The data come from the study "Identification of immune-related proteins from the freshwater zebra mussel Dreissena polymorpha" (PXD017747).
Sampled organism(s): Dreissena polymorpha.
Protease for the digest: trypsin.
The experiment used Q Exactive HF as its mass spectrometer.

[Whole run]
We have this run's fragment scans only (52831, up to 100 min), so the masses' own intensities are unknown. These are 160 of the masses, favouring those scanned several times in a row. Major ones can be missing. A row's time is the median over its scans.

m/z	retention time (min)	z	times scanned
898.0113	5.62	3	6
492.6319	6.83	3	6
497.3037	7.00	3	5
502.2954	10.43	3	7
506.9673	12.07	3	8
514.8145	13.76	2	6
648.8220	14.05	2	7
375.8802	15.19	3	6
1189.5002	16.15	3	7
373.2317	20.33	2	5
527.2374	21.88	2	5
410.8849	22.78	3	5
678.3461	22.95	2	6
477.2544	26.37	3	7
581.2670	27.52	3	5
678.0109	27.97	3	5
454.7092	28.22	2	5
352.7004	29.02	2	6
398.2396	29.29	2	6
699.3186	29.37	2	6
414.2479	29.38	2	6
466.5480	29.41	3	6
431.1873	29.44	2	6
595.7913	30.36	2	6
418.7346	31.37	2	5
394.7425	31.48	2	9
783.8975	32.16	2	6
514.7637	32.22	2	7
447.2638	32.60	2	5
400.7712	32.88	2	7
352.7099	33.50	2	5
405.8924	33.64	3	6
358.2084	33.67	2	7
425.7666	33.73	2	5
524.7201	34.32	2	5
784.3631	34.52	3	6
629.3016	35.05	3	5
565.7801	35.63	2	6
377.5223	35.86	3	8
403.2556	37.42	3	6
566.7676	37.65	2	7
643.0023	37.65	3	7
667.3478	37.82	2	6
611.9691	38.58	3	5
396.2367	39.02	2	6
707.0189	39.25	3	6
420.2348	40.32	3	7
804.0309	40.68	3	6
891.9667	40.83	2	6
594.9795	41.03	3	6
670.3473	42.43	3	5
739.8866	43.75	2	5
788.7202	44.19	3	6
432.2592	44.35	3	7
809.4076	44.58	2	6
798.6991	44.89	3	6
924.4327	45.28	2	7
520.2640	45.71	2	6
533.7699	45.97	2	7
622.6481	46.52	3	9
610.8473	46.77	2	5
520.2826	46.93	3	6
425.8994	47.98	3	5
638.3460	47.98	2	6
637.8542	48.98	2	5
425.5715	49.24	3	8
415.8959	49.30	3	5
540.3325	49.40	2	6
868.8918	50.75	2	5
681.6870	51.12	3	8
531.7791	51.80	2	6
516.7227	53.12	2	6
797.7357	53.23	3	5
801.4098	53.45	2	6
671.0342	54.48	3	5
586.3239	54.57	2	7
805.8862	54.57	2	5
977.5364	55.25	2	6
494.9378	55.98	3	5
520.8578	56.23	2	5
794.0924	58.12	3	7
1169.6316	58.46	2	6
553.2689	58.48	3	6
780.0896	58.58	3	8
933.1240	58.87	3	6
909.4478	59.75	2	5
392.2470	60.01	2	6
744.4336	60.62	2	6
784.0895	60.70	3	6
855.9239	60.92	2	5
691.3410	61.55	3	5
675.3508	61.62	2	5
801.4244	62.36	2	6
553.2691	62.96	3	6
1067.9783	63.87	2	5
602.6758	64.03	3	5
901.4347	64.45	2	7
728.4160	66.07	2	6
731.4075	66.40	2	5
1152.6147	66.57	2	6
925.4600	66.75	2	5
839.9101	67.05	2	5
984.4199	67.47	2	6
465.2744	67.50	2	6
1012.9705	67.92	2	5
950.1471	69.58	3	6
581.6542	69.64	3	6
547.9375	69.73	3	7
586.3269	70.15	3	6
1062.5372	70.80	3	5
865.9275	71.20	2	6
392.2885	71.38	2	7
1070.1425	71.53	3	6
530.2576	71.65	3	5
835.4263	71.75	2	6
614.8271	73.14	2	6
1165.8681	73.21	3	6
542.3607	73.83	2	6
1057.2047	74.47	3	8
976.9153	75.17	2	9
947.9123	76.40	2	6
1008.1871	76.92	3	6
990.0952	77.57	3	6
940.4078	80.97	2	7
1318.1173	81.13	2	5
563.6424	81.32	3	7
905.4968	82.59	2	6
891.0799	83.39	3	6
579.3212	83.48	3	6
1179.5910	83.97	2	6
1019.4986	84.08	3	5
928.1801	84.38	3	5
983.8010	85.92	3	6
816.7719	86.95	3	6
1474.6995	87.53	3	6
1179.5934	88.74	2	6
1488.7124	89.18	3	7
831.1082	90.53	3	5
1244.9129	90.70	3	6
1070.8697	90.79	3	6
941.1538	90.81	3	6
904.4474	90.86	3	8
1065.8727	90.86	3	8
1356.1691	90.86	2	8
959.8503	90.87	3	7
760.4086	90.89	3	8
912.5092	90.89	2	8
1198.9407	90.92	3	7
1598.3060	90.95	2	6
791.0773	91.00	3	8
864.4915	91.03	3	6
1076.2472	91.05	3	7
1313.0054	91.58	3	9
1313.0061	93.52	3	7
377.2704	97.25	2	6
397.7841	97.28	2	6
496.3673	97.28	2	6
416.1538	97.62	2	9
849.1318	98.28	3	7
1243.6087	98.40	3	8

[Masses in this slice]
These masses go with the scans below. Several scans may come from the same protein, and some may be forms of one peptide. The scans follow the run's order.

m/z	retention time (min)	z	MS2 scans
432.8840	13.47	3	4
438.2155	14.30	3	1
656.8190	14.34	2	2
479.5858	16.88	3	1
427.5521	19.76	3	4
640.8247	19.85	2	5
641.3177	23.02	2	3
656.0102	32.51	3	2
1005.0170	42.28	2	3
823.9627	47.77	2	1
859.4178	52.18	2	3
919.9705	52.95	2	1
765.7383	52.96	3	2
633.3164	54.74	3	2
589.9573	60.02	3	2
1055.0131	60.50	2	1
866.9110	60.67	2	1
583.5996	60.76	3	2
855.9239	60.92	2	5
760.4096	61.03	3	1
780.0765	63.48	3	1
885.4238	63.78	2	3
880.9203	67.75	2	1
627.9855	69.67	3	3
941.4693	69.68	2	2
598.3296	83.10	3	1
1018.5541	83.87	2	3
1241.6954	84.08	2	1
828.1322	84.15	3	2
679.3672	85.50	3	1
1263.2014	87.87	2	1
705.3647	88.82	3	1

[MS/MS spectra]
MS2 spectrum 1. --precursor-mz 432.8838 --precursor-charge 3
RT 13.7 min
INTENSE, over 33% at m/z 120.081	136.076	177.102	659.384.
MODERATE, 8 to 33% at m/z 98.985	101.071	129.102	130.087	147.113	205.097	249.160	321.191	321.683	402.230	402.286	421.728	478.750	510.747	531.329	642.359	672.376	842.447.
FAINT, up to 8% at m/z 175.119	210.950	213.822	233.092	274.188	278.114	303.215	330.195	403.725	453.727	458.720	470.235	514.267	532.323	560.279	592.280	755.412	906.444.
Peak annotations: 129.102 (y1-H2O+) | 130.087 (y1-NH3+) | 136.076 (imm(Y)) | 147.113 (y1+) | 249.160 (a2+) | 402.230 (y4+) | 421.728 (y8-CH4SO++) | 453.727 (y8++) | 478.750 (y9-CH4SO++) | 510.747 (y9++) | 560.279 (y10-CH4SO++) | 592.280 (y10++) | 672.376 (y6+) | 755.412 (y7-CH4SO+) | 842.447 (y8-CH4SO+) | 906.444 (y8+)
Possible peptides:
#1 LYNSM(ox)NRPGTK (high)

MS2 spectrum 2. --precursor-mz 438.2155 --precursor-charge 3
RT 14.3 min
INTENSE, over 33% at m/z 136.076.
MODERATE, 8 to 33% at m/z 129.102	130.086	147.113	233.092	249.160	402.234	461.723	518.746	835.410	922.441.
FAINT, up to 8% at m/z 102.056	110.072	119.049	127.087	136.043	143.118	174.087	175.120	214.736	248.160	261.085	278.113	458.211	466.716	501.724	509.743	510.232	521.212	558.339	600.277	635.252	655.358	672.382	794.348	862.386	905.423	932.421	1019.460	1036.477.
Compared with scan 1, this peptide measures about 16.00 Da heavier. Recurring here: that scan's y1+, y4+ and y6+. Moved by the same mass, divided by the ion's charge: scan 1's y8+ to 922.441, y8++ to 461.723, y9++ to 518.746, y10++ to 600.277.
Peak annotations: 129.102 (y1-H2O+) | 130.086 (y1-NH3+) | 136.076 (imm(Y)) | 147.113 (y1+) | 248.160 (y2+) | 249.160 (a2+) | 278.113 (int YN) | 402.234 (y4+) | 461.723 (y8++) | 509.743 (y9-H2O++) | 510.232 (y9-NH3++) | 518.746 (y9++) | 521.212 (int SM(diox)NR) | 558.339 (y5+) | 600.277 (y10++) | 655.358 (y6-NH3+) | 672.382 (y6+) | 835.410 (y7+) | 922.441 (y8+) | 1019.460 (y9-NH3+) | 1036.477 (y9+)
Possible peptides:
#1 LYNSM(diox)NRPGTK (fairly high)

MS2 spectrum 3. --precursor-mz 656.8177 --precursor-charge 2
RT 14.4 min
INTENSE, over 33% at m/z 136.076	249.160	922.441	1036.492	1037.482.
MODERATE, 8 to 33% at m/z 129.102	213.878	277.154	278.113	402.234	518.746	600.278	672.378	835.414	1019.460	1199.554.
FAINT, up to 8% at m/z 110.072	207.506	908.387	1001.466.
The same neutral mass as scan 2, in a different charge state and at about the same time. Recurring here: scan 2's y4+, y6+, y7+, y8+, y9+, y9++ and y10++.
Peak annotations: 129.102 (y1-H2O+) | 136.076 (imm(Y)) | 249.160 (a2+) | 277.154 (b2+) | 278.113 (int YN) | 402.234 (y4+) | 518.746 (y9++) | 600.278 (y10++) | 672.378 (y6+) | 835.414 (y7+) | 922.441 (y8+) | 1019.460 (y9-NH3+) | 1036.492 (y9+) | 1199.554 (y10+)
Possible peptides:
#1 LYNSM(diox)NRPGTK (fairly high)

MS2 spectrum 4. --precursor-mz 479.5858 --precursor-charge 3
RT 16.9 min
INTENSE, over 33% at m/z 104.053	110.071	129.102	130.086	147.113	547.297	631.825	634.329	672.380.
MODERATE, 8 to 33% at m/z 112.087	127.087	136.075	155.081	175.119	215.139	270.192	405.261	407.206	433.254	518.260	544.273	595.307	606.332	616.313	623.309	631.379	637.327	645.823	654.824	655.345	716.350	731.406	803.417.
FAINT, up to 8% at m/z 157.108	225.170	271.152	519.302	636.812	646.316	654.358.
Peak annotations: 104.053 (imm(M)) | 112.087 (imm(R-NH3)) | 127.087 (b2-NH3++) | 129.102 (y1-H2O+) | 130.086 (y1-NH3+) | 136.075 (imm(Y)) | 147.113 (y1+) | 155.081 (int PG) | 270.192 (b2+) | 271.152 (int NR) | 405.261 (a3+) | 433.254 (b3+) | 518.260 (b8++) | 519.302 (a4+) | 547.297 (b4+) | 606.332 (a5+) | 616.313 (b5-H2O+) | 631.825 (y11-H2O++) | 634.329 (b5+) | 636.812 (b11-H2O++) | 645.823 (b11++) | 655.345 (y6-NH3+) | 672.380 (y6+) | 803.417 (y7+)
Possible peptides:
#1 RLYNSMNRPGTK (high)

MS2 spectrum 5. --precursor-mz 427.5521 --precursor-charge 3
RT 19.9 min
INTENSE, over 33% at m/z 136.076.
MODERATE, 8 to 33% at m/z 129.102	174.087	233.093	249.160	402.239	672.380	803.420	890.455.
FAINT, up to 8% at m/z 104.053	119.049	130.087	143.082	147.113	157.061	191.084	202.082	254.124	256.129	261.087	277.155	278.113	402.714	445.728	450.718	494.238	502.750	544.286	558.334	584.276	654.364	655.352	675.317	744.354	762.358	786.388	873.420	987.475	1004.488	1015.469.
Compared with scan 1, this peptide measures about 16.00 Da lighter. Recurring here: scan 1's y1+, y4+ and y6+. Shifted by that mass, divided by the ion's charge: scan 1's y8+ to 890.455, y8++ to 445.728, y9++ to 502.750, y10++ to 584.276.
Peak annotations: 104.053 (imm(M)) | 129.102 (y1-H2O+) | 130.087 (y1-NH3+) | 136.076 (imm(Y)) | 147.113 (y1+) | 174.087 (int NS-CO) | 202.082 (int NS) | 249.160 (a2+) | 256.129 (int PGT) | 277.155 (b2+) | 278.113 (int YN) | 402.239 (y4+) | 445.728 (y8++) | 494.238 (y9-NH3++) | 502.750 (y9++) | 558.334 (y5+) | 584.276 (y10++) | 654.364 (y6-H2O+) | 655.352 (y6-NH3+) | 672.380 (y6+) | 786.388 (y7-NH3+) | 803.420 (y7+) | 873.420 (y8-NH3+) | 890.455 (y8+) | 987.475 (y9-NH3+) | 1004.488 (y9+) | 1015.469 (b9-H2O+)
Possible peptides:
#1 LYNSMNRPGTK (high)

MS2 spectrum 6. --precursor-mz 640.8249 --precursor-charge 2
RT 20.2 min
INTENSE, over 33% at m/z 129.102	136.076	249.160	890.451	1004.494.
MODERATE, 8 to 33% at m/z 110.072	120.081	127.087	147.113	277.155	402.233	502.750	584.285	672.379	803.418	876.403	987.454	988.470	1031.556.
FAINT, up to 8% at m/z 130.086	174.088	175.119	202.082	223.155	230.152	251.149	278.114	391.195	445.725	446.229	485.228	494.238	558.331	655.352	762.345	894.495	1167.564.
The same neutral mass as scan 5, in a different charge state and at about the same time. Recurring here: scan 5's y5+, y6+, y7+, y8+, y8++, y9+, y9++ and y10++.
Peak annotations: 129.102 (y1-H2O+) | 130.086 (y1-NH3+) | 136.076 (imm(Y)) | 147.113 (y1+) | 174.088 (int NS-CO) | 202.082 (int NS) | 230.152 (y2-H2O+) | 249.160 (a2+) | 277.155 (b2+) | 278.114 (int YN) | 391.195 (b3+) | 402.233 (y4+) | 445.725 (y8++) | 494.238 (y9-NH3++) | 502.750 (y9++) | 558.331 (y5+) | 584.285 (y10++) | 655.352 (y6-NH3+) | 672.379 (y6+) | 803.418 (y7+) | 890.451 (y8+) | 987.454 (y9-NH3+) | 1004.494 (y9+) | 1167.564 (y10+)
Possible peptides:
#1 LYNSMNRPGTK (high)

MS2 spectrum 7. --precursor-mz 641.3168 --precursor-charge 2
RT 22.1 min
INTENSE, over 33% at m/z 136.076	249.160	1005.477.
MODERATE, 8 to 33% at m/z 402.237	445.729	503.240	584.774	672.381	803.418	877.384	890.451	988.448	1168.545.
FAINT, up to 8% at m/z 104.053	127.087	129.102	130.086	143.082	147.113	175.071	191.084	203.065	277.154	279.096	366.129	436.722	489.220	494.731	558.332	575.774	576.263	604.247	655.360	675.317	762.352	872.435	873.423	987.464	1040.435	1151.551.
Against scan 6, this peptide measures about 0.98 Da heavier. The peaks in common include that scan's b2+, y1+, y4+, y5+, y6+, y7+, y8+ and y8++. Shifted by that mass, divided by the ion's charge: that scan's y9+ to 1005.477, y9++ to 503.240, y10+ to 1168.545, y10++ to 584.774.
Peak annotations: 104.053 (imm(M)) | 129.102 (y1-H2O+) | 130.086 (y1-NH3+) | 136.076 (imm(Y)) | 147.113 (y1+) | 175.071 (int N(deam)S-CO) | 203.065 (int N(deam)S) | 249.160 (a2+) | 277.154 (b2+) | 279.096 (int YN(deam)) | 366.129 (int YN(deam)S) | 402.237 (y4+) | 436.722 (y8-H2O++) | 445.729 (y8++) | 489.220 (b8++) | 494.731 (y9-NH3++) | 503.240 (y9++) | 558.332 (y5+) | 575.774 (y10-H2O++) | 576.263 (y10-NH3++) | 584.774 (y10++) | 655.360 (y6-NH3+) | 672.381 (y6+) | 803.418 (y7+) | 872.435 (y8-H2O+) | 873.423 (y8-NH3+) | 890.451 (y8+) | 987.464 (y9-H2O+) | 988.448 (y9-NH3+) | 1005.477 (y9+) | 1168.545 (y10+)
Possible peptides:
#1 LYN(deam)SMNRPGTK (high)

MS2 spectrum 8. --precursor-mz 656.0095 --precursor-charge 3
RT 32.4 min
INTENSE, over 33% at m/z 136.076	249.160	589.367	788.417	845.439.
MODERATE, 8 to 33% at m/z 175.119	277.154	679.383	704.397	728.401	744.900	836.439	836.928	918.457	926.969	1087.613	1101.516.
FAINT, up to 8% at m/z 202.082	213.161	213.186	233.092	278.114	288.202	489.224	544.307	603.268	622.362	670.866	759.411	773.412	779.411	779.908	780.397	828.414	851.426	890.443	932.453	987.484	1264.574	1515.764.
Compared with scan 6, this peptide measures about 685.37 Da heavier. The peaks in common include scan 6's b2+. Shifted by that mass, divided by the ion's charge: that scan's y4+ to 1087.613 (y10+ here), y8++ to 788.417 (y14++ here), y9++ to 845.439 (y15++ here), y10++ to 926.969 (y16++ here).
Peak annotations: 136.076 (imm(Y)) | 175.119 (y1+) | 202.082 (int NS) | 249.160 (a2+) | 277.154 (b2+) | 278.114 (int YN) | 288.202 (y2+) | 489.224 (int SMNR) | 544.307 (y10++) | 589.367 (y5+) | 622.362 (y11++) | 670.866 (y12-NH3++) | 679.383 (y12++) | 704.397 (y6+) | 744.900 (y13++) | 779.411 (y14-H2O++) | 779.908 (y14-NH3++) | 788.417 (y14++) | 836.439 (y15-H2O++) | 836.928 (y15-NH3++) | 845.439 (y15++) | 918.457 (y16-NH3++) | 926.969 (y16++) | 1087.613 (y10+)
Possible peptides:
#1 LYNSMNRPGTKDSTLIR (high)

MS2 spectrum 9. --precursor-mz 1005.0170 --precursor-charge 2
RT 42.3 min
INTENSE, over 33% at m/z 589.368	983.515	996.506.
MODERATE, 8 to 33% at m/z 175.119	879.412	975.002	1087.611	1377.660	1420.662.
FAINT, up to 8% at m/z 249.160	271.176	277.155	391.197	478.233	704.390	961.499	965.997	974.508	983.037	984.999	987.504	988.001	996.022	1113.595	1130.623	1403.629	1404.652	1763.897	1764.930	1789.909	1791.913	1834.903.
Peak annotations: 175.119 (y1+) | 249.160 (a2+) | 271.176 (y2-NH3+) | 277.155 (b2+) | 391.197 (b3+) | 478.233 (b4+) | 589.368 (y5+) | 704.390 (y6+) | 879.412 (b7+) | 996.022 (prec-H2O++) | 996.506 (prec-NH3++) | 1113.595 (y10-NH3+) | 1130.623 (y10+) | 1403.629 (b12-NH3+) | 1420.662 (b12+) | 1834.903 (b16+)
Possible peptides:
#1 LYNSMNRPGTK(carb)DSTLIR (low)

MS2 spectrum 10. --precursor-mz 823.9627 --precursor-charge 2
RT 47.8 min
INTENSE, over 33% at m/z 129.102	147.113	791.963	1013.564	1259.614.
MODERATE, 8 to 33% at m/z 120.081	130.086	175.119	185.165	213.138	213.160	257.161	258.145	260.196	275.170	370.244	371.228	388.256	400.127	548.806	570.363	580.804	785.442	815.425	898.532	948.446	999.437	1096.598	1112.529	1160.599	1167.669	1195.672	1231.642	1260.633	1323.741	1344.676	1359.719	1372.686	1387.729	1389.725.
Peak annotations: 129.102 (y1-H2O+) | 130.086 (y1-NH3+) | 147.113 (y1+) | 185.165 (a2+) | 213.160 (b2+) | 260.196 (y2+) | 370.244 (y3-H2O+) | 371.228 (y3-NH3+) | 388.256 (y3+) | 570.363 (y5-CH4SO+) | 580.804 (b10++) | 791.963 (prec-CH4SO++) | 898.532 (b8+) | 1013.564 (b9+) | 1096.598 (b10-CH4SO+) | 1160.599 (b10+) | 1195.672 (b11-CH4SO+) | 1387.729 (b12+)
Possible peptides:
#1 VIVTRSEIDM(ox)VQIK (high)

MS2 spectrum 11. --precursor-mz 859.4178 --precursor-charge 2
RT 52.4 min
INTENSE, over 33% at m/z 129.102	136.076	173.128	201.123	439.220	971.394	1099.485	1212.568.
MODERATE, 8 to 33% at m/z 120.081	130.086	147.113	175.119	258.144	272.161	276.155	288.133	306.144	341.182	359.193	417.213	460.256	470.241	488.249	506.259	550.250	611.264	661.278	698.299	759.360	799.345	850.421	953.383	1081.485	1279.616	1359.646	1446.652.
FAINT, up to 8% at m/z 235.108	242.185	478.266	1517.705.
Peak annotations: 120.081 (imm(F)) | 129.102 (y1-H2O+) | 130.086 (y1-NH3+) | 136.076 (imm(Y)) | 147.113 (y1+) | 173.128 (a2+) | 201.123 (b2+) | 235.108 (int SF) | 242.185 (int IK) | 258.144 (y2-H2O+) | 272.161 (b3+) | 276.155 (y2+) | 288.133 (int ASF-H2O) | 306.144 (int ASF) | 341.182 (b4-H2O+) | 359.193 (b4+) | 439.220 (y3+) | 478.266 (a5+) | 488.249 (b5-H2O+) | 506.259 (b5+) | 550.250 (y10++) | 611.264 (y5+) | 698.299 (y6+) | 759.360 (y14++) | 799.345 (y7+) | 850.421 (prec-H2O++) | 953.383 (y9-H2O+) | 971.394 (y9+) | 1081.485 (y10-H2O+) | 1099.485 (y10+) | 1212.568 (y11+) | 1279.616 (b13+) | 1359.646 (y12+) | 1517.705 (y14+)
Possible peptides:
#1 SLASFIKGDTSGDYEK (high)

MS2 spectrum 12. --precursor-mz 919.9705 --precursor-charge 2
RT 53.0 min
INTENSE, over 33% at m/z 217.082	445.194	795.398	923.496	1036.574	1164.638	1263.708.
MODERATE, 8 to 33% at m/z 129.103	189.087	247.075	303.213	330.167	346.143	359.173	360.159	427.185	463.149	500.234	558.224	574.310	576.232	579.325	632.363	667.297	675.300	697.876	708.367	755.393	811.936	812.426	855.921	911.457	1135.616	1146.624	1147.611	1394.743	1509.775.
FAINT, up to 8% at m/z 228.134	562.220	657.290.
Peak annotations: 129.103 (y1-H2O+) | 189.087 (a2+) | 217.082 (b2+) | 228.134 (int VQ) | 247.075 (int DM) | 303.213 (y2+) | 330.167 (b3+) | 346.143 (int DMV) | 359.173 (int MVQ) | 360.159 (int IDM) | 427.185 (b4-H2O+) | 445.194 (b4+) | 558.224 (b5-H2O+) | 574.310 (y9-NH3++) | 576.232 (b5+) | 579.325 (y4+) | 632.363 (y10++) | 657.290 (b6-H2O+) | 675.300 (b6+) | 697.876 (y11++) | 708.367 (y5+) | 755.393 (y12++) | 795.398 (y6+) | 811.936 (y13++) | 911.457 (prec-NH3++) | 923.496 (y7+) | 1036.574 (y8+) | 1146.624 (y9-H2O+) | 1147.611 (y9-NH3+) | 1164.638 (y9+) | 1263.708 (y10+) | 1394.743 (y11+) | 1509.775 (y12+)
Possible peptides:
#1 SEIDMVQIKSEFERK (high)

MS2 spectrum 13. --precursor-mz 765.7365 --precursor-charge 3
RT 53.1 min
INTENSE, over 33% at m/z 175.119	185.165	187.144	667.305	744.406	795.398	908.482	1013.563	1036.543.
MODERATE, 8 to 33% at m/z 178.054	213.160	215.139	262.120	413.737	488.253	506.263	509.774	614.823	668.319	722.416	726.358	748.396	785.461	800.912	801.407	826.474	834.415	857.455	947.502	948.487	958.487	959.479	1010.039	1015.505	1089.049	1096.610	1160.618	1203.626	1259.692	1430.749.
Compared with scan 10, the neutral mass is about 648.28 Da heavier. Shared peaks include scan 10's b2+ and b9+. Shifted by that mass: that scan's y1+ to 795.398 (y6+ here), y2+ to 908.482 (y7+ here), y3+ to 1036.543 (y8+ here).
Peak annotations: 175.119 (y1+) | 185.165 (a2+) | 213.160 (b2+) | 488.253 (int M(ox)VQI) | 509.774 (y8-H2O++) | 667.305 (y5+) | 744.406 (prec-CH4SO+++) | 785.461 (b7+) | 795.398 (y6+) | 908.482 (y7+) | 1013.563 (b9+) | 1036.543 (y8+)
Possible peptides:
#1 VIVTRSEIDM(ox)VQIKSEFER (high)

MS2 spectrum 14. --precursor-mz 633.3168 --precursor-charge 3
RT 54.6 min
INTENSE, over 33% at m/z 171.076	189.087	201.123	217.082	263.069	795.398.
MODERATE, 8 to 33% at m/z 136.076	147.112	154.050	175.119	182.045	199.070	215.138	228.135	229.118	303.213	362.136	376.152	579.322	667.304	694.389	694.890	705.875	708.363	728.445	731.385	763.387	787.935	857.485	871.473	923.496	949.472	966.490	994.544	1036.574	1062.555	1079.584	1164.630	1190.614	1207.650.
Peak annotations: -
Possible peptides: no reliable match

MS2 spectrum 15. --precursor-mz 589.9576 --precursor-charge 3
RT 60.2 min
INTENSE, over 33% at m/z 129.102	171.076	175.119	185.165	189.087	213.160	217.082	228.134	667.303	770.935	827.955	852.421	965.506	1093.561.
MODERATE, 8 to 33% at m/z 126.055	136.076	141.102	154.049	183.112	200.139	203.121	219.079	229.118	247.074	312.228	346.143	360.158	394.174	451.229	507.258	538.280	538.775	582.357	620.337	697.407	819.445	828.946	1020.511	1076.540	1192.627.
Relative to scan 12, this peptide measures about 71.08 Da lighter. Shared peaks include that scan's b2+. Shifted by that mass: scan 12's y7+ to 852.421 (y6+ here), y8+ to 965.506 (y7+ here), y9+ to 1093.561 (y8+ here), y10+ to 1192.627 (y9+ here).
Peak annotations: 175.119 (y1+) | 189.087 (a2+) | 200.139 (int VQ-CO) | 217.082 (b2+) | 219.079 (int DM-CO) | 228.134 (int VQ) | 229.118 (int ID) | 247.074 (int DM) | 346.143 (int DMV) | 360.158 (int IDM) | 451.229 (y3+) | 538.280 (y8-H2O++) | 538.775 (y8-NH3++) | 667.303 (y5+) | 852.421 (y6+) | 965.506 (y7+) | 1076.540 (y8-NH3+) | 1093.561 (y8+) | 1192.627 (y9+)
Possible peptides:
#1 SEIDMVQIK(cam)SEFER (fairly high)

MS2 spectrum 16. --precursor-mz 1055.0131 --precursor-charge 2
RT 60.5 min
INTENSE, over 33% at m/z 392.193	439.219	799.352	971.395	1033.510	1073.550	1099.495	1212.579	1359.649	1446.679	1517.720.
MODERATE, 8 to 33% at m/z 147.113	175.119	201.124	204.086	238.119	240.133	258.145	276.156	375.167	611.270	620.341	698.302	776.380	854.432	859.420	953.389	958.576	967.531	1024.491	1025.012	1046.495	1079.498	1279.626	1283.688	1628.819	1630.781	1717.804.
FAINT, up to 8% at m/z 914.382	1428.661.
Compared with scan 11, the neutral mass is about 391.19 Da heavier. Recurring here: that scan's y5+, y6+, y7+, y9+, y10+, y11+, y12+ and y14+.
Peak annotations: 147.113 (y1+) | 201.124 (int SL) | 258.145 (y2-H2O+) | 276.156 (y2+) | 375.167 (b3-NH3+) | 392.193 (b3+) | 439.219 (y3+) | 611.270 (y5+) | 698.302 (y6+) | 799.352 (y7+) | 859.420 (y16++) | 914.382 (y8+) | 953.389 (y9-H2O+) | 971.395 (y9+) | 1046.495 (prec-NH3++) | 1099.495 (y10+) | 1212.579 (y11+) | 1359.649 (y12+) | 1428.661 (y13-H2O+) | 1446.679 (y13+) | 1517.720 (y14+) | 1630.781 (y15+)
Possible peptides:
#1 YGK(carb)SLASFIKGDTSGDYEK (fairly high)

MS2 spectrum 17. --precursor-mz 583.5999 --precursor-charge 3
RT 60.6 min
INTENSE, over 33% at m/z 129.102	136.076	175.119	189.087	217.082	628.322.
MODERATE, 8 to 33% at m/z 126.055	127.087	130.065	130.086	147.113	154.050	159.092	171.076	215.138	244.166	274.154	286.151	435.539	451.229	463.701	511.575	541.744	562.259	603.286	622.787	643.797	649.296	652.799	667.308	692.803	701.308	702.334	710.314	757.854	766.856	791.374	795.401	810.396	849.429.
Peak annotations: 175.119 (y1+) | 189.087 (a2+) | 217.082 (b2+) | 286.151 (y2-H2O+) | 451.229 (y3+) | 511.575 (y12+++) | 541.744 (b9++) | 562.259 (y4-H2O+) | 649.296 (y5-H2O+) | 667.308 (y5+) | 701.308 (y11-H2O++) | 710.314 (y11++) | 757.854 (y12-H2O++) | 766.856 (y12++) | 795.401 (y6+)
Possible peptides:
#1 SEIDMVQIKSEFER + a calcium ion in place of two protons (+37.947 Da) (site open) (low)

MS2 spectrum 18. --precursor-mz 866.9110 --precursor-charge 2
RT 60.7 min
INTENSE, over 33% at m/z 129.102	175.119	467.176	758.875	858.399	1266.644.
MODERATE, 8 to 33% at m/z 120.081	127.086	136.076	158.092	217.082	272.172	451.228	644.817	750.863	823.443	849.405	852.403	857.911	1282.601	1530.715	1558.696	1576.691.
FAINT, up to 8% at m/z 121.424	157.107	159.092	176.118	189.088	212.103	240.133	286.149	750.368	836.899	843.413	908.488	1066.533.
Peak annotations: 120.081 (imm(F)) | 157.107 (y1-H2O+) | 158.092 (y1-NH3+) | 175.119 (y1+) | 189.088 (a2+) | 217.082 (b2+) | 286.149 (y2-H2O+) | 451.228 (y3+) | 467.176 (b4+) | 750.368 (y12-NH3++) | 750.863 (y12-NH3++ isotope) | 758.875 (y12++) | 857.911 (prec-H2O++) | 858.399 (prec-NH3++) | 908.488 (y7+) | 1066.533 (b9+) | 1266.644 (y10+) | 1282.601 (b11+) | 1530.715 (a13+) | 1558.696 (b13+)
Possible peptides:
#1 SEIDMVQIKSEFER with a sodium ion in place of a proton (+21.982 Da) (unlocalised) (low)

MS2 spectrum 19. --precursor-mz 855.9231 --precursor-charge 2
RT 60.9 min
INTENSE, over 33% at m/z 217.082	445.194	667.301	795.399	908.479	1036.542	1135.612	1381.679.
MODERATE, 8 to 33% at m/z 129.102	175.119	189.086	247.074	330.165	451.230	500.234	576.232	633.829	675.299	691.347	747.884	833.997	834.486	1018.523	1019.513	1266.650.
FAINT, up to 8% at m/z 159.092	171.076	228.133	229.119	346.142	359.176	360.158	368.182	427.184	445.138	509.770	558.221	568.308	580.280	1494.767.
Relative to scan 15, this peptide measures about 57.02 Da lighter. The peaks in common include that scan's b2+, y1+, y3+ and y5+. Shifted by that mass: scan 15's y6+ to 795.399, y7+ to 908.479, y8+ to 1036.542, y9+ to 1135.612.
Peak annotations: 175.119 (y1+) | 189.086 (a2+) | 217.082 (b2+) | 228.133 (int VQ) | 229.119 (int ID) | 247.074 (int DM) | 330.165 (b3+) | 346.142 (int DMV) | 359.176 (int MVQ) | 360.158 (int IDM) | 427.184 (b4-H2O+) | 445.194 (b4+) | 451.230 (y3+) | 509.770 (y8-H2O++) | 558.221 (b5-H2O+) | 568.308 (y9++) | 576.232 (b5+) | 633.829 (y10++) | 667.301 (y5+) | 675.299 (b6+) | 691.347 (y11++) | 747.884 (y12++) | 795.399 (y6+) | 908.479 (y7+) | 1018.523 (y8-H2O+) | 1019.513 (y8-NH3+) | 1036.542 (y8+) | 1135.612 (y9+) | 1266.650 (y10+) | 1381.679 (y11+) | 1494.767 (y12+)
Possible peptides:
#1 SEIDMVQIKSEFER (high)

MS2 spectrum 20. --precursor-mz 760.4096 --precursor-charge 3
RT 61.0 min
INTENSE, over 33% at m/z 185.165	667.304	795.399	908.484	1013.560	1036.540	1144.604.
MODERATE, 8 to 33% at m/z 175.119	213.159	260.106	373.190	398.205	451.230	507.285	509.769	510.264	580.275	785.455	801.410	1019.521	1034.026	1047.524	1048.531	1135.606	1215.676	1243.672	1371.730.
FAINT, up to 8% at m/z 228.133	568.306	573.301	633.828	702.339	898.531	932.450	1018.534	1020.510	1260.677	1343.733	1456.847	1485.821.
Relative to scan 13, this peptide measures about 15.98 Da lighter. Shared peaks include scan 13's b2+, b7+, b9+, y1+, y5+, y6+, y7+ and y8+.
Peak annotations: 175.119 (y1+) | 185.165 (a2+) | 213.159 (b2+) | 228.133 (int VQ) | 398.205 (y6++) | 451.230 (y3+) | 507.285 (b9++) | 509.769 (y8-H2O++) | 510.264 (y8-NH3++) | 568.306 (y9++) | 580.275 (y4+) | 633.828 (y10++) | 667.304 (y5+) | 785.455 (b7+) | 795.399 (y6+) | 898.531 (b8+) | 908.484 (y7+) | 1013.560 (b9+) | 1018.534 (y8-H2O+) | 1019.521 (y8-NH3+) | 1034.026 (y17++) | 1036.540 (y8+) | 1135.606 (y9+) | 1144.604 (b10+) | 1215.676 (a11+) | 1243.672 (b11+) | 1343.733 (a12+) | 1371.730 (b12+)
Possible peptides:
#1 VIVTRSEIDMVQIKSEFER (high)

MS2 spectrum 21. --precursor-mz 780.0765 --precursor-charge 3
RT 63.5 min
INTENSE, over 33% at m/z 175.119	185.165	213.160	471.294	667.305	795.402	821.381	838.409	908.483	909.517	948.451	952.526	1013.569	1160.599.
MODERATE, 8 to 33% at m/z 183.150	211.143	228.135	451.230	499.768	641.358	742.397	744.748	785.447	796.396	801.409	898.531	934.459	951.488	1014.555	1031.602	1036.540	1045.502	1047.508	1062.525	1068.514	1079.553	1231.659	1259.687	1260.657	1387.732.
Against scan 13, this peptide measures about 43.02 Da heavier. Recurring here: that scan's b2+, b7+, b9+, y1+ and y5+. Moved by the same mass: scan 13's y6+ to 838.409, y7+ to 951.488, y8+ to 1079.553.
Peak annotations: 175.119 (y1+) | 185.165 (a2+) | 213.160 (b2+) | 228.135 (int VQ) | 451.230 (y3+) | 667.305 (y5+) | 742.397 (b13-NH3++) | 785.447 (b7+) | 821.381 (y6-NH3+) | 838.409 (y6+) | 898.531 (b8+) | 934.459 (y7-NH3+) | 951.488 (y7+) | 1013.569 (b9+) | 1062.525 (y8-NH3+) | 1079.553 (y8+) | 1160.599 (b10+) | 1259.687 (b11+) | 1387.732 (b12+)
Possible peptides:
#1 VIVTRSEIDM(ox)VQIK(carb)SEFER (fairly high)

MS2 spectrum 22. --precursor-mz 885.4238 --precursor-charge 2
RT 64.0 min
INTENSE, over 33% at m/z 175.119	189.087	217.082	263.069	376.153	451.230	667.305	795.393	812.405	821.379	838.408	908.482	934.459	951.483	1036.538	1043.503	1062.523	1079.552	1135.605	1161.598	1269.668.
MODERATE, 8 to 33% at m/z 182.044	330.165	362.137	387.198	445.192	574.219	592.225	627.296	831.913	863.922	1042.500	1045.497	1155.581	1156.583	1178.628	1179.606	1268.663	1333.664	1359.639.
Compared with scan 21, this peptide measures about 568.37 Da lighter. Recurring here: that scan's y1+, y3+, y5+, y6+, y7+ and y8+. Moved by the same mass: scan 21's b8+ to 330.165 (b3+ here), b9+ to 445.192 (b4+ here), b10+ to 592.225 (b5+ here).
Peak annotations: 175.119 (y1+) | 189.087 (a2+) | 217.082 (b2+) | 263.069 (int DM(ox)) | 330.165 (b3+) | 362.137 (int DM(ox)V) | 376.153 (int IDM(ox)) | 445.192 (b4+) | 451.230 (y3+) | 574.219 (b5-H2O+) | 592.225 (b5+) | 627.296 (b6-CH4SO+) | 667.305 (y5+) | 821.379 (y6-NH3+) | 838.408 (y6+) | 934.459 (y7-NH3+) | 951.483 (y7+) | 1062.523 (y8-NH3+) | 1079.552 (y8+) | 1161.598 (y9-NH3+) | 1178.628 (y9+)
Possible peptides:
#1 SEIDM(ox)VQIK(carb)SEFER (fairly high)

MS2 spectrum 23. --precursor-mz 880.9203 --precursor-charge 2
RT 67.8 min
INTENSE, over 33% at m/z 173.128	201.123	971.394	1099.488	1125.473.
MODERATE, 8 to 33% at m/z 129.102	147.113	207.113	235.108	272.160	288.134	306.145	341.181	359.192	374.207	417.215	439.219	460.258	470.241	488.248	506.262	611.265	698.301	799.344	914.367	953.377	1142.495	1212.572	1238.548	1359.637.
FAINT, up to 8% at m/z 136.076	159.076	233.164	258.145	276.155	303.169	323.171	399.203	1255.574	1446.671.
Compared with scan 11, the neutral mass is about 43.00 Da heavier. The peaks in common include that scan's b5+, y1+, y2+, y3+, y5+, y6+, y7+ and y9+. Shifted by that mass: that scan's y10+ to 1142.495, y11+ to 1255.574.
Peak annotations: 129.102 (y1-H2O+) | 136.076 (imm(Y)) | 147.113 (y1+) | 159.076 (int AS) | 173.128 (a2+) | 201.123 (b2+) | 207.113 (int SF-CO) | 235.108 (int SF) | 258.145 (y2-H2O+) | 272.160 (b3+) | 276.155 (y2+) | 288.134 (int ASF-H2O) | 306.145 (int ASF) | 341.181 (b4-H2O+) | 359.192 (b4+) | 439.219 (y3+) | 488.248 (b5-H2O+) | 506.262 (b5+) | 611.265 (y5+) | 698.301 (y6+) | 799.344 (y7+) | 914.367 (y8+) | 953.377 (y9-H2O+) | 971.394 (y9+) | 1125.473 (y10-NH3+) | 1142.495 (y10+) | 1238.548 (y11-NH3+) | 1255.574 (y11+)
Possible peptides:
#1 SLASFIK(carb)GDTSGDYEK (fairly high)

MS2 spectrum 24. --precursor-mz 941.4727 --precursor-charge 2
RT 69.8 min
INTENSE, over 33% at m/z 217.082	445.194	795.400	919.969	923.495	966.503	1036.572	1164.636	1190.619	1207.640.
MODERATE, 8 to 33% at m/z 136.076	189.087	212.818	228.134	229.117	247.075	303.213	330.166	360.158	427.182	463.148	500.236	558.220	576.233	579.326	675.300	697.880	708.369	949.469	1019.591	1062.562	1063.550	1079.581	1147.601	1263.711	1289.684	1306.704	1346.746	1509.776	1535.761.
Compared with scan 12, this peptide measures about 43.00 Da heavier. Recurring here: that scan's b3+, b4+, b5+, b6+, y2+, y4+, y5+ and y6+. Shifted by that mass: that scan's y7+ to 966.503, y8+ to 1079.581, y9+ to 1207.640, y10+ to 1306.704.
Peak annotations: 189.087 (a2+) | 217.082 (b2+) | 228.134 (int VQ) | 229.117 (int ID) | 247.075 (int DM) | 303.213 (y2+) | 330.166 (b3+) | 360.158 (int IDM) | 427.182 (b4-H2O+) | 445.194 (b4+) | 558.220 (b5-H2O+) | 576.233 (b5+) | 579.326 (y4+) | 675.300 (b6+) | 708.369 (y5+) | 795.400 (y6+) | 949.469 (y7-NH3+) | 966.503 (y7+) | 1062.562 (y8-NH3+) | 1079.581 (y8+) | 1190.619 (y9-NH3+) | 1207.640 (y9+) | 1289.684 (y10-NH3+) | 1306.704 (y10+) | 1535.761 (y12-NH3+)
Possible peptides:
#1 SEIDMVQIK(carb)SEFERK (fairly high)

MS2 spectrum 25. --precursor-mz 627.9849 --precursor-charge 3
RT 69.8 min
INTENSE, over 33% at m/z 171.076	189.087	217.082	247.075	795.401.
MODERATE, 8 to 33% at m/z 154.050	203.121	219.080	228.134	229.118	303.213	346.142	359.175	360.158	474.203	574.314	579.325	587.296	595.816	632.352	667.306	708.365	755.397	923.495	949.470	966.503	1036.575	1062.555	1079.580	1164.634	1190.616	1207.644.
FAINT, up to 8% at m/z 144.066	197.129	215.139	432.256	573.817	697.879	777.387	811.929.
Same neutral mass and time as scan 24, whose b2+, y2+, y4+, y5+, y6+, y7+, y8+ and y9+ are here too. So this is probably the same peptide, though this scan can't settle it alone.
Peak annotations: -
Possible peptides: unassigned

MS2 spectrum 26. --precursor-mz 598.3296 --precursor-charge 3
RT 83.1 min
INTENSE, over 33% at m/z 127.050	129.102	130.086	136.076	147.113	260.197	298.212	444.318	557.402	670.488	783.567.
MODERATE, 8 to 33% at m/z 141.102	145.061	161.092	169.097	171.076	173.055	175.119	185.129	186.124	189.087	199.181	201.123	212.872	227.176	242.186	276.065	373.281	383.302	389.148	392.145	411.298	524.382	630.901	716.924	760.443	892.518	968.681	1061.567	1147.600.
Peak annotations: 129.102 (y1-H2O+) | 130.086 (y1-NH3+) | 136.076 (imm(Y)) | 145.061 (a2+) | 147.113 (y1+) | 161.092 (int TS-CO) | 171.076 (int TS-H2O) | 173.055 (b2+) | 185.129 (int LA) | 189.087 (int TS) | 199.181 (int LL-CO) | 227.176 (int LL) | 242.186 (y2-H2O+) | 260.197 (y2+) | 298.212 (int LLA) | 373.281 (y3+) | 411.298 (int LLLA) | 444.318 (y4+) | 557.402 (y5+) | 630.901 (y10++) | 670.488 (y6+) | 716.924 (y12++) | 760.443 (y13++) | 783.567 (y7+) | 968.681 (y8+)
Possible peptides:
#1 GDTSGDYEK(cam)LLLALIK (fairly high)

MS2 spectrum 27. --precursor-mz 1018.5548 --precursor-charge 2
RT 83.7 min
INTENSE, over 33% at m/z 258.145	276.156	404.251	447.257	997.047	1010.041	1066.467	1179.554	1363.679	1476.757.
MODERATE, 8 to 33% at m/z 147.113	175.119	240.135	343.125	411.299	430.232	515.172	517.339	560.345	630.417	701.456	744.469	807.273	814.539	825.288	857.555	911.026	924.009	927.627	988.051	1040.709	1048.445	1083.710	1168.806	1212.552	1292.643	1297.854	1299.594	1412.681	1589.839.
Peak annotations: 147.113 (y1+) | 258.145 (y2-H2O+) | 276.156 (y2+) | 343.125 (b4-H2O+) | 411.299 (int LLLA) | 430.232 (y3-NH3+) | 447.257 (y3+) | 515.172 (b6-H2O+) | 560.345 (y4+) | 744.469 (y6+) | 807.273 (b8-H2O+) | 825.288 (b8+) | 857.555 (y7+) | 924.009 (y16-NH3++) | 1010.041 (prec-NH3++) | 1048.445 (b10-H2O+) | 1066.467 (b10+) | 1083.710 (y9+) | 1179.554 (b11+) | 1292.643 (b12+) | 1363.679 (b13+) | 1476.757 (b14+) | 1589.839 (b15+)
Possible peptides:
#1 GDTSGDYEKLLLALIK(carb)EK (fairly high)

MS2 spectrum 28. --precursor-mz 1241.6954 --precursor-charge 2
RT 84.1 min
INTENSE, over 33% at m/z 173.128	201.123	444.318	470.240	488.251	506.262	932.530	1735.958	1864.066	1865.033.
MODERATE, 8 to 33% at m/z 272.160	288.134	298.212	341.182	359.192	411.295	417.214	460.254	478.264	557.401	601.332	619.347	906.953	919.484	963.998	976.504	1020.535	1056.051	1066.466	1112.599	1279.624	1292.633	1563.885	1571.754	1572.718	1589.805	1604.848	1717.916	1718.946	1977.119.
Relative to scan 11, the neutral mass is about 764.56 Da heavier. Recurring here: scan 11's b2+, b3+, b4+, b5+ and b13+. Shifted by that mass, divided by the ion's charge: that scan's y7+ to 1563.885 (y14+ here), y9+ to 1735.958 (y16+ here), y10+ to 1864.066 (y17+ here), y10++ to 932.530 (y17++ here), y11+ to 1977.119 (y18+ here).
Peak annotations: 173.128 (a2+) | 201.123 (b2+) | 272.160 (b3+) | 298.212 (int LLA) | 341.182 (b4-H2O+) | 359.192 (b4+) | 411.295 (int LLLA) | 444.318 (y4+) | 478.264 (a5+) | 488.251 (b5-H2O+) | 506.262 (b5+) | 557.401 (y5+) | 601.332 (b6-H2O+) | 619.347 (b6+) | 906.953 (b17++) | 919.484 (b9+) | 932.530 (y17++) | 1020.535 (b10+) | 1279.624 (b13+) | 1563.885 (y14+) | 1717.916 (y16-H2O+) | 1718.946 (y16-NH3+) | 1735.958 (y16+) | 1864.066 (y17+) | 1977.119 (y18+)
Possible peptides:
#1 SLASFIKGDTSGDYEKLLLALIK (high)

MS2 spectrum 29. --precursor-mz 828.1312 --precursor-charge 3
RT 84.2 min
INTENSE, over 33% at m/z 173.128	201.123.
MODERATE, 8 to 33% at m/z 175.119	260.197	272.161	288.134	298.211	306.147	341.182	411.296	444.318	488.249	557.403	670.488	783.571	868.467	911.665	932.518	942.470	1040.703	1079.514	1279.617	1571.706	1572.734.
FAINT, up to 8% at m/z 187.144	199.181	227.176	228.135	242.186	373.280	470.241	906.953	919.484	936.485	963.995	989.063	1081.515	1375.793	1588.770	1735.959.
Same neutral mass as scan 28, in a different charge state and at about the same time. Shared peaks include that scan's b3+, b9+, b13+, b17++, y4+, y5+, y16+ and y17++.
Peak annotations: 173.128 (a2+) | 187.144 (y3++) | 199.181 (int LL-CO) | 201.123 (b2+) | 227.176 (int LL) | 242.186 (y2-H2O+) | 260.197 (y2+) | 272.161 (b3+) | 288.134 (int ASF-H2O) | 298.211 (int LLA) | 306.147 (int ASF) | 341.182 (b4-H2O+) | 373.280 (y3+) | 411.296 (int LLLA) | 444.318 (y4+) | 488.249 (b5-H2O+) | 557.403 (y5+) | 670.488 (y6+) | 783.571 (y7+) | 868.467 (y16++) | 906.953 (b17++) | 911.665 (y8+) | 919.484 (b9+) | 932.518 (y17++) | 989.063 (y18++) | 1040.703 (y9+) | 1279.617 (b13+) | 1571.706 (b15+) | 1735.959 (y16+)
Possible peptides:
#1 SLASFIKGDTSGDYEKLLLALIK (high)

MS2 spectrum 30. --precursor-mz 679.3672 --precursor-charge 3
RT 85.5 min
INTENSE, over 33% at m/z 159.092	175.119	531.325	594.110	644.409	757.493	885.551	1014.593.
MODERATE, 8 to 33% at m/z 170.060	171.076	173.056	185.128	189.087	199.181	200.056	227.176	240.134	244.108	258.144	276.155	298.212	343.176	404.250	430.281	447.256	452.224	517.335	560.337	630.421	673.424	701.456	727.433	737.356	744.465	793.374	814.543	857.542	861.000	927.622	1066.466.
Peak annotations: 173.056 (b2+) | 258.144 (y2-H2O+) | 276.155 (y2+) | 404.250 (y3+) | 517.335 (y4+) | 630.421 (y5+) | 701.456 (y6+) | 814.543 (y7+) | 927.622 (y8+)
Possible peptides:
#1 GDTSGDYEK(carb)LLLALIKEK (very low)
#2 GDTSGDYEKLLLALIK(carb)EK (very low)
Too few site-determining ions to place the modification firmly.

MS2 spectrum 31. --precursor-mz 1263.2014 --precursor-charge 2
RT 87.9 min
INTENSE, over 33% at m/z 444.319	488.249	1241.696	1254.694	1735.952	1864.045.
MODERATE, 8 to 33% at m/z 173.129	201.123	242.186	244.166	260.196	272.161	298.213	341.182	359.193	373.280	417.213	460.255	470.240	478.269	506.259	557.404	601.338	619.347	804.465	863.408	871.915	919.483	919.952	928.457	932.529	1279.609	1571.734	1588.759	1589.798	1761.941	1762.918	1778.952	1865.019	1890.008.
Against scan 28, the neutral mass is about 43.01 Da heavier. Shared peaks include that scan's b3+, b4+, b5+, b6+, b9+, b13+, y4+ and y5+. Moved by the same mass, divided by the ion's charge: that scan's b17++ to 928.457, y16+ to 1778.952.
Peak annotations: 173.129 (a2+) | 201.123 (b2+) | 242.186 (y2-H2O+) | 244.166 (a3+) | 260.196 (y2+) | 272.161 (b3+) | 298.213 (int LLA) | 341.182 (b4-H2O+) | 359.193 (b4+) | 373.280 (y3+) | 444.319 (y4+) | 478.269 (a5+) | 488.249 (b5-H2O+) | 506.259 (b5+) | 557.404 (y5+) | 601.338 (b6-H2O+) | 619.347 (b6+) | 804.465 (b8+) | 863.408 (b16-NH3++) | 871.915 (b16++) | 919.483 (b9+) | 919.952 (b17-NH3++) | 928.457 (b17++) | 1254.694 (prec-NH3++) | 1279.609 (b13+) | 1571.734 (b15+) | 1761.941 (y16-NH3+) | 1778.952 (y16+) | 1890.008 (y17-NH3+)
Possible peptides:
#1 SLASFIKGDTSGDYEK(carb)LLLALIK (fairly high)

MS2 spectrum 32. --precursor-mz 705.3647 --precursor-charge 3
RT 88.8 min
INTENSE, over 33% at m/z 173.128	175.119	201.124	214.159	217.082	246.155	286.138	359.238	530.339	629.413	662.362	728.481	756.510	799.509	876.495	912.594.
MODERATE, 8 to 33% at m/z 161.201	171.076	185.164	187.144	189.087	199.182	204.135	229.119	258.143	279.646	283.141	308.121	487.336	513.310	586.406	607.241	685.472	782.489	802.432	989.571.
Peak annotations: 175.119 (y1+) | 189.087 (a2+) | 217.082 (b2+) | 246.155 (y2+) | 308.121 (int SGY) | 359.238 (y3+) | 513.310 (y4-NH3+) | 530.339 (y4+) | 607.241 (b6-H2O+) | 629.413 (y5+) | 728.481 (y6+) | 782.489 (y7-NH3+) | 799.509 (y7+) | 912.594 (y8+)
Possible peptides:
#1 SETSGYLEDGYLAVVK(carb)LAR (fairly high)

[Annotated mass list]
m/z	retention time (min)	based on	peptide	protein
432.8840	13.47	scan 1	LYNSM(ox)NRPGTK	Annexin (A0A9D4R6A9)
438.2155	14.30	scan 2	LYNSM(diox)NRPGTK	Annexin (A0A9D4R6A9)
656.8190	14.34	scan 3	LYNSM(diox)NRPGTK	Annexin (A0A9D4R6A9)
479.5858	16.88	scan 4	RLYNSMNRPGTK	Annexin (A0A9D4R6A9)
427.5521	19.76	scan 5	LYNSMNRPGTK	Annexin (A0A9D4R6A9)
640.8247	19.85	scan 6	LYNSMNRPGTK	Annexin (A0A9D4R6A9)
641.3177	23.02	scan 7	LYN(deam)SMNRPGTK	Annexin (A0A9D4R6A9)
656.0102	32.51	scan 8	LYNSMNRPGTKDSTLIR	Annexin (A0A9D4R6A9)
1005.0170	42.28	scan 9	LYNSMNRPGTK(carb)DSTLIR (only a guess)	Annexin (A0A9D4R6A9), if the peptide is right
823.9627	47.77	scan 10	VIVTRSEIDM(ox)VQIK	Annexin (A0A9D4R6A9)
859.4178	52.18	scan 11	SLASFIKGDTSGDYEK	Annexin (A0A9D4R6A9)
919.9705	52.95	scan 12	SEIDMVQIKSEFERK	Annexin (A0A9D4R6A9)
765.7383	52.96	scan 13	VIVTRSEIDM(ox)VQIKSEFER	Annexin (A0A9D4R6A9)
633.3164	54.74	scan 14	unassigned	-
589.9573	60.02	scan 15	SEIDMVQIK(cam)SEFER	Annexin (A0A9D4R6A9)
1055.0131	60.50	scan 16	YGK(carb)SLASFIKGDTSGDYEK	Annexin (A0A9D4R6A9)
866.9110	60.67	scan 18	SEIDMVQIKSEFER plus a sodium ion in place of a proton (+21.982 Da), site not determined (only a guess)	Annexin (A0A9D4R6A9), if the peptide is right
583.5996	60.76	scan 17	SEIDMVQIKSEFER and a calcium ion in place of two protons (+37.947 Da), position not fixed by the fragments (only a guess)	Annexin (A0A9D4R6A9), if the peptide is right
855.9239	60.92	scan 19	SEIDMVQIKSEFER	Annexin (A0A9D4R6A9)
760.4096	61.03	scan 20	VIVTRSEIDMVQIKSEFER	Annexin (A0A9D4R6A9)
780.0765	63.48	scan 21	VIVTRSEIDM(ox)VQIK(carb)SEFER	Annexin (A0A9D4R6A9)
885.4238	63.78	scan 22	SEIDM(ox)VQIK(carb)SEFER	Annexin (A0A9D4R6A9)
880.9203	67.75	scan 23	SLASFIK(carb)GDTSGDYEK	Annexin (A0A9D4R6A9)
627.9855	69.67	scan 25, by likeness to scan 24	SEIDMVQIK(carb)SEFERK	Annexin (A0A9D4R6A9)
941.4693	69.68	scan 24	SEIDMVQIK(carb)SEFERK	Annexin (A0A9D4R6A9)
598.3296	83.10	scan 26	GDTSGDYEK(cam)LLLALIK	Annexin (A0A9D4R6A9)
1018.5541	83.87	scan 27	GDTSGDYEKLLLALIK(carb)EK	Annexin (A0A9D4R6A9)
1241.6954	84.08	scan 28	SLASFIKGDTSGDYEKLLLALIK	Annexin (A0A9D4R6A9)
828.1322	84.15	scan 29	SLASFIKGDTSGDYEKLLLALIK	Annexin (A0A9D4R6A9)
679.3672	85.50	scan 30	GDTSGDYEK(carb)LLLALIKEK (only a guess)	Annexin (A0A9D4R6A9), if the peptide is right
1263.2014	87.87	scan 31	SLASFIKGDTSGDYEK(carb)LLLALIK	Annexin (A0A9D4R6A9)
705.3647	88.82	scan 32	SETSGYLEDGYLAVVK(carb)LAR	Annexin (A0A9D4R6A9)

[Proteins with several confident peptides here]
- Scans 1, 2, 3, 4, 5, 6, 7, 8, 10, 11, 12, 13, 15, 16, 19, 20, 21, 22, 23, 24, 26, 27, 28, 29, 31 and 32: 13 peptides of Annexin (DPMN_098065, A0A9D4R6A9). These scans cover residues 236-254 and 263-328 of its 328 residues. Scans 9, 17, 18 and 30 may belong here too.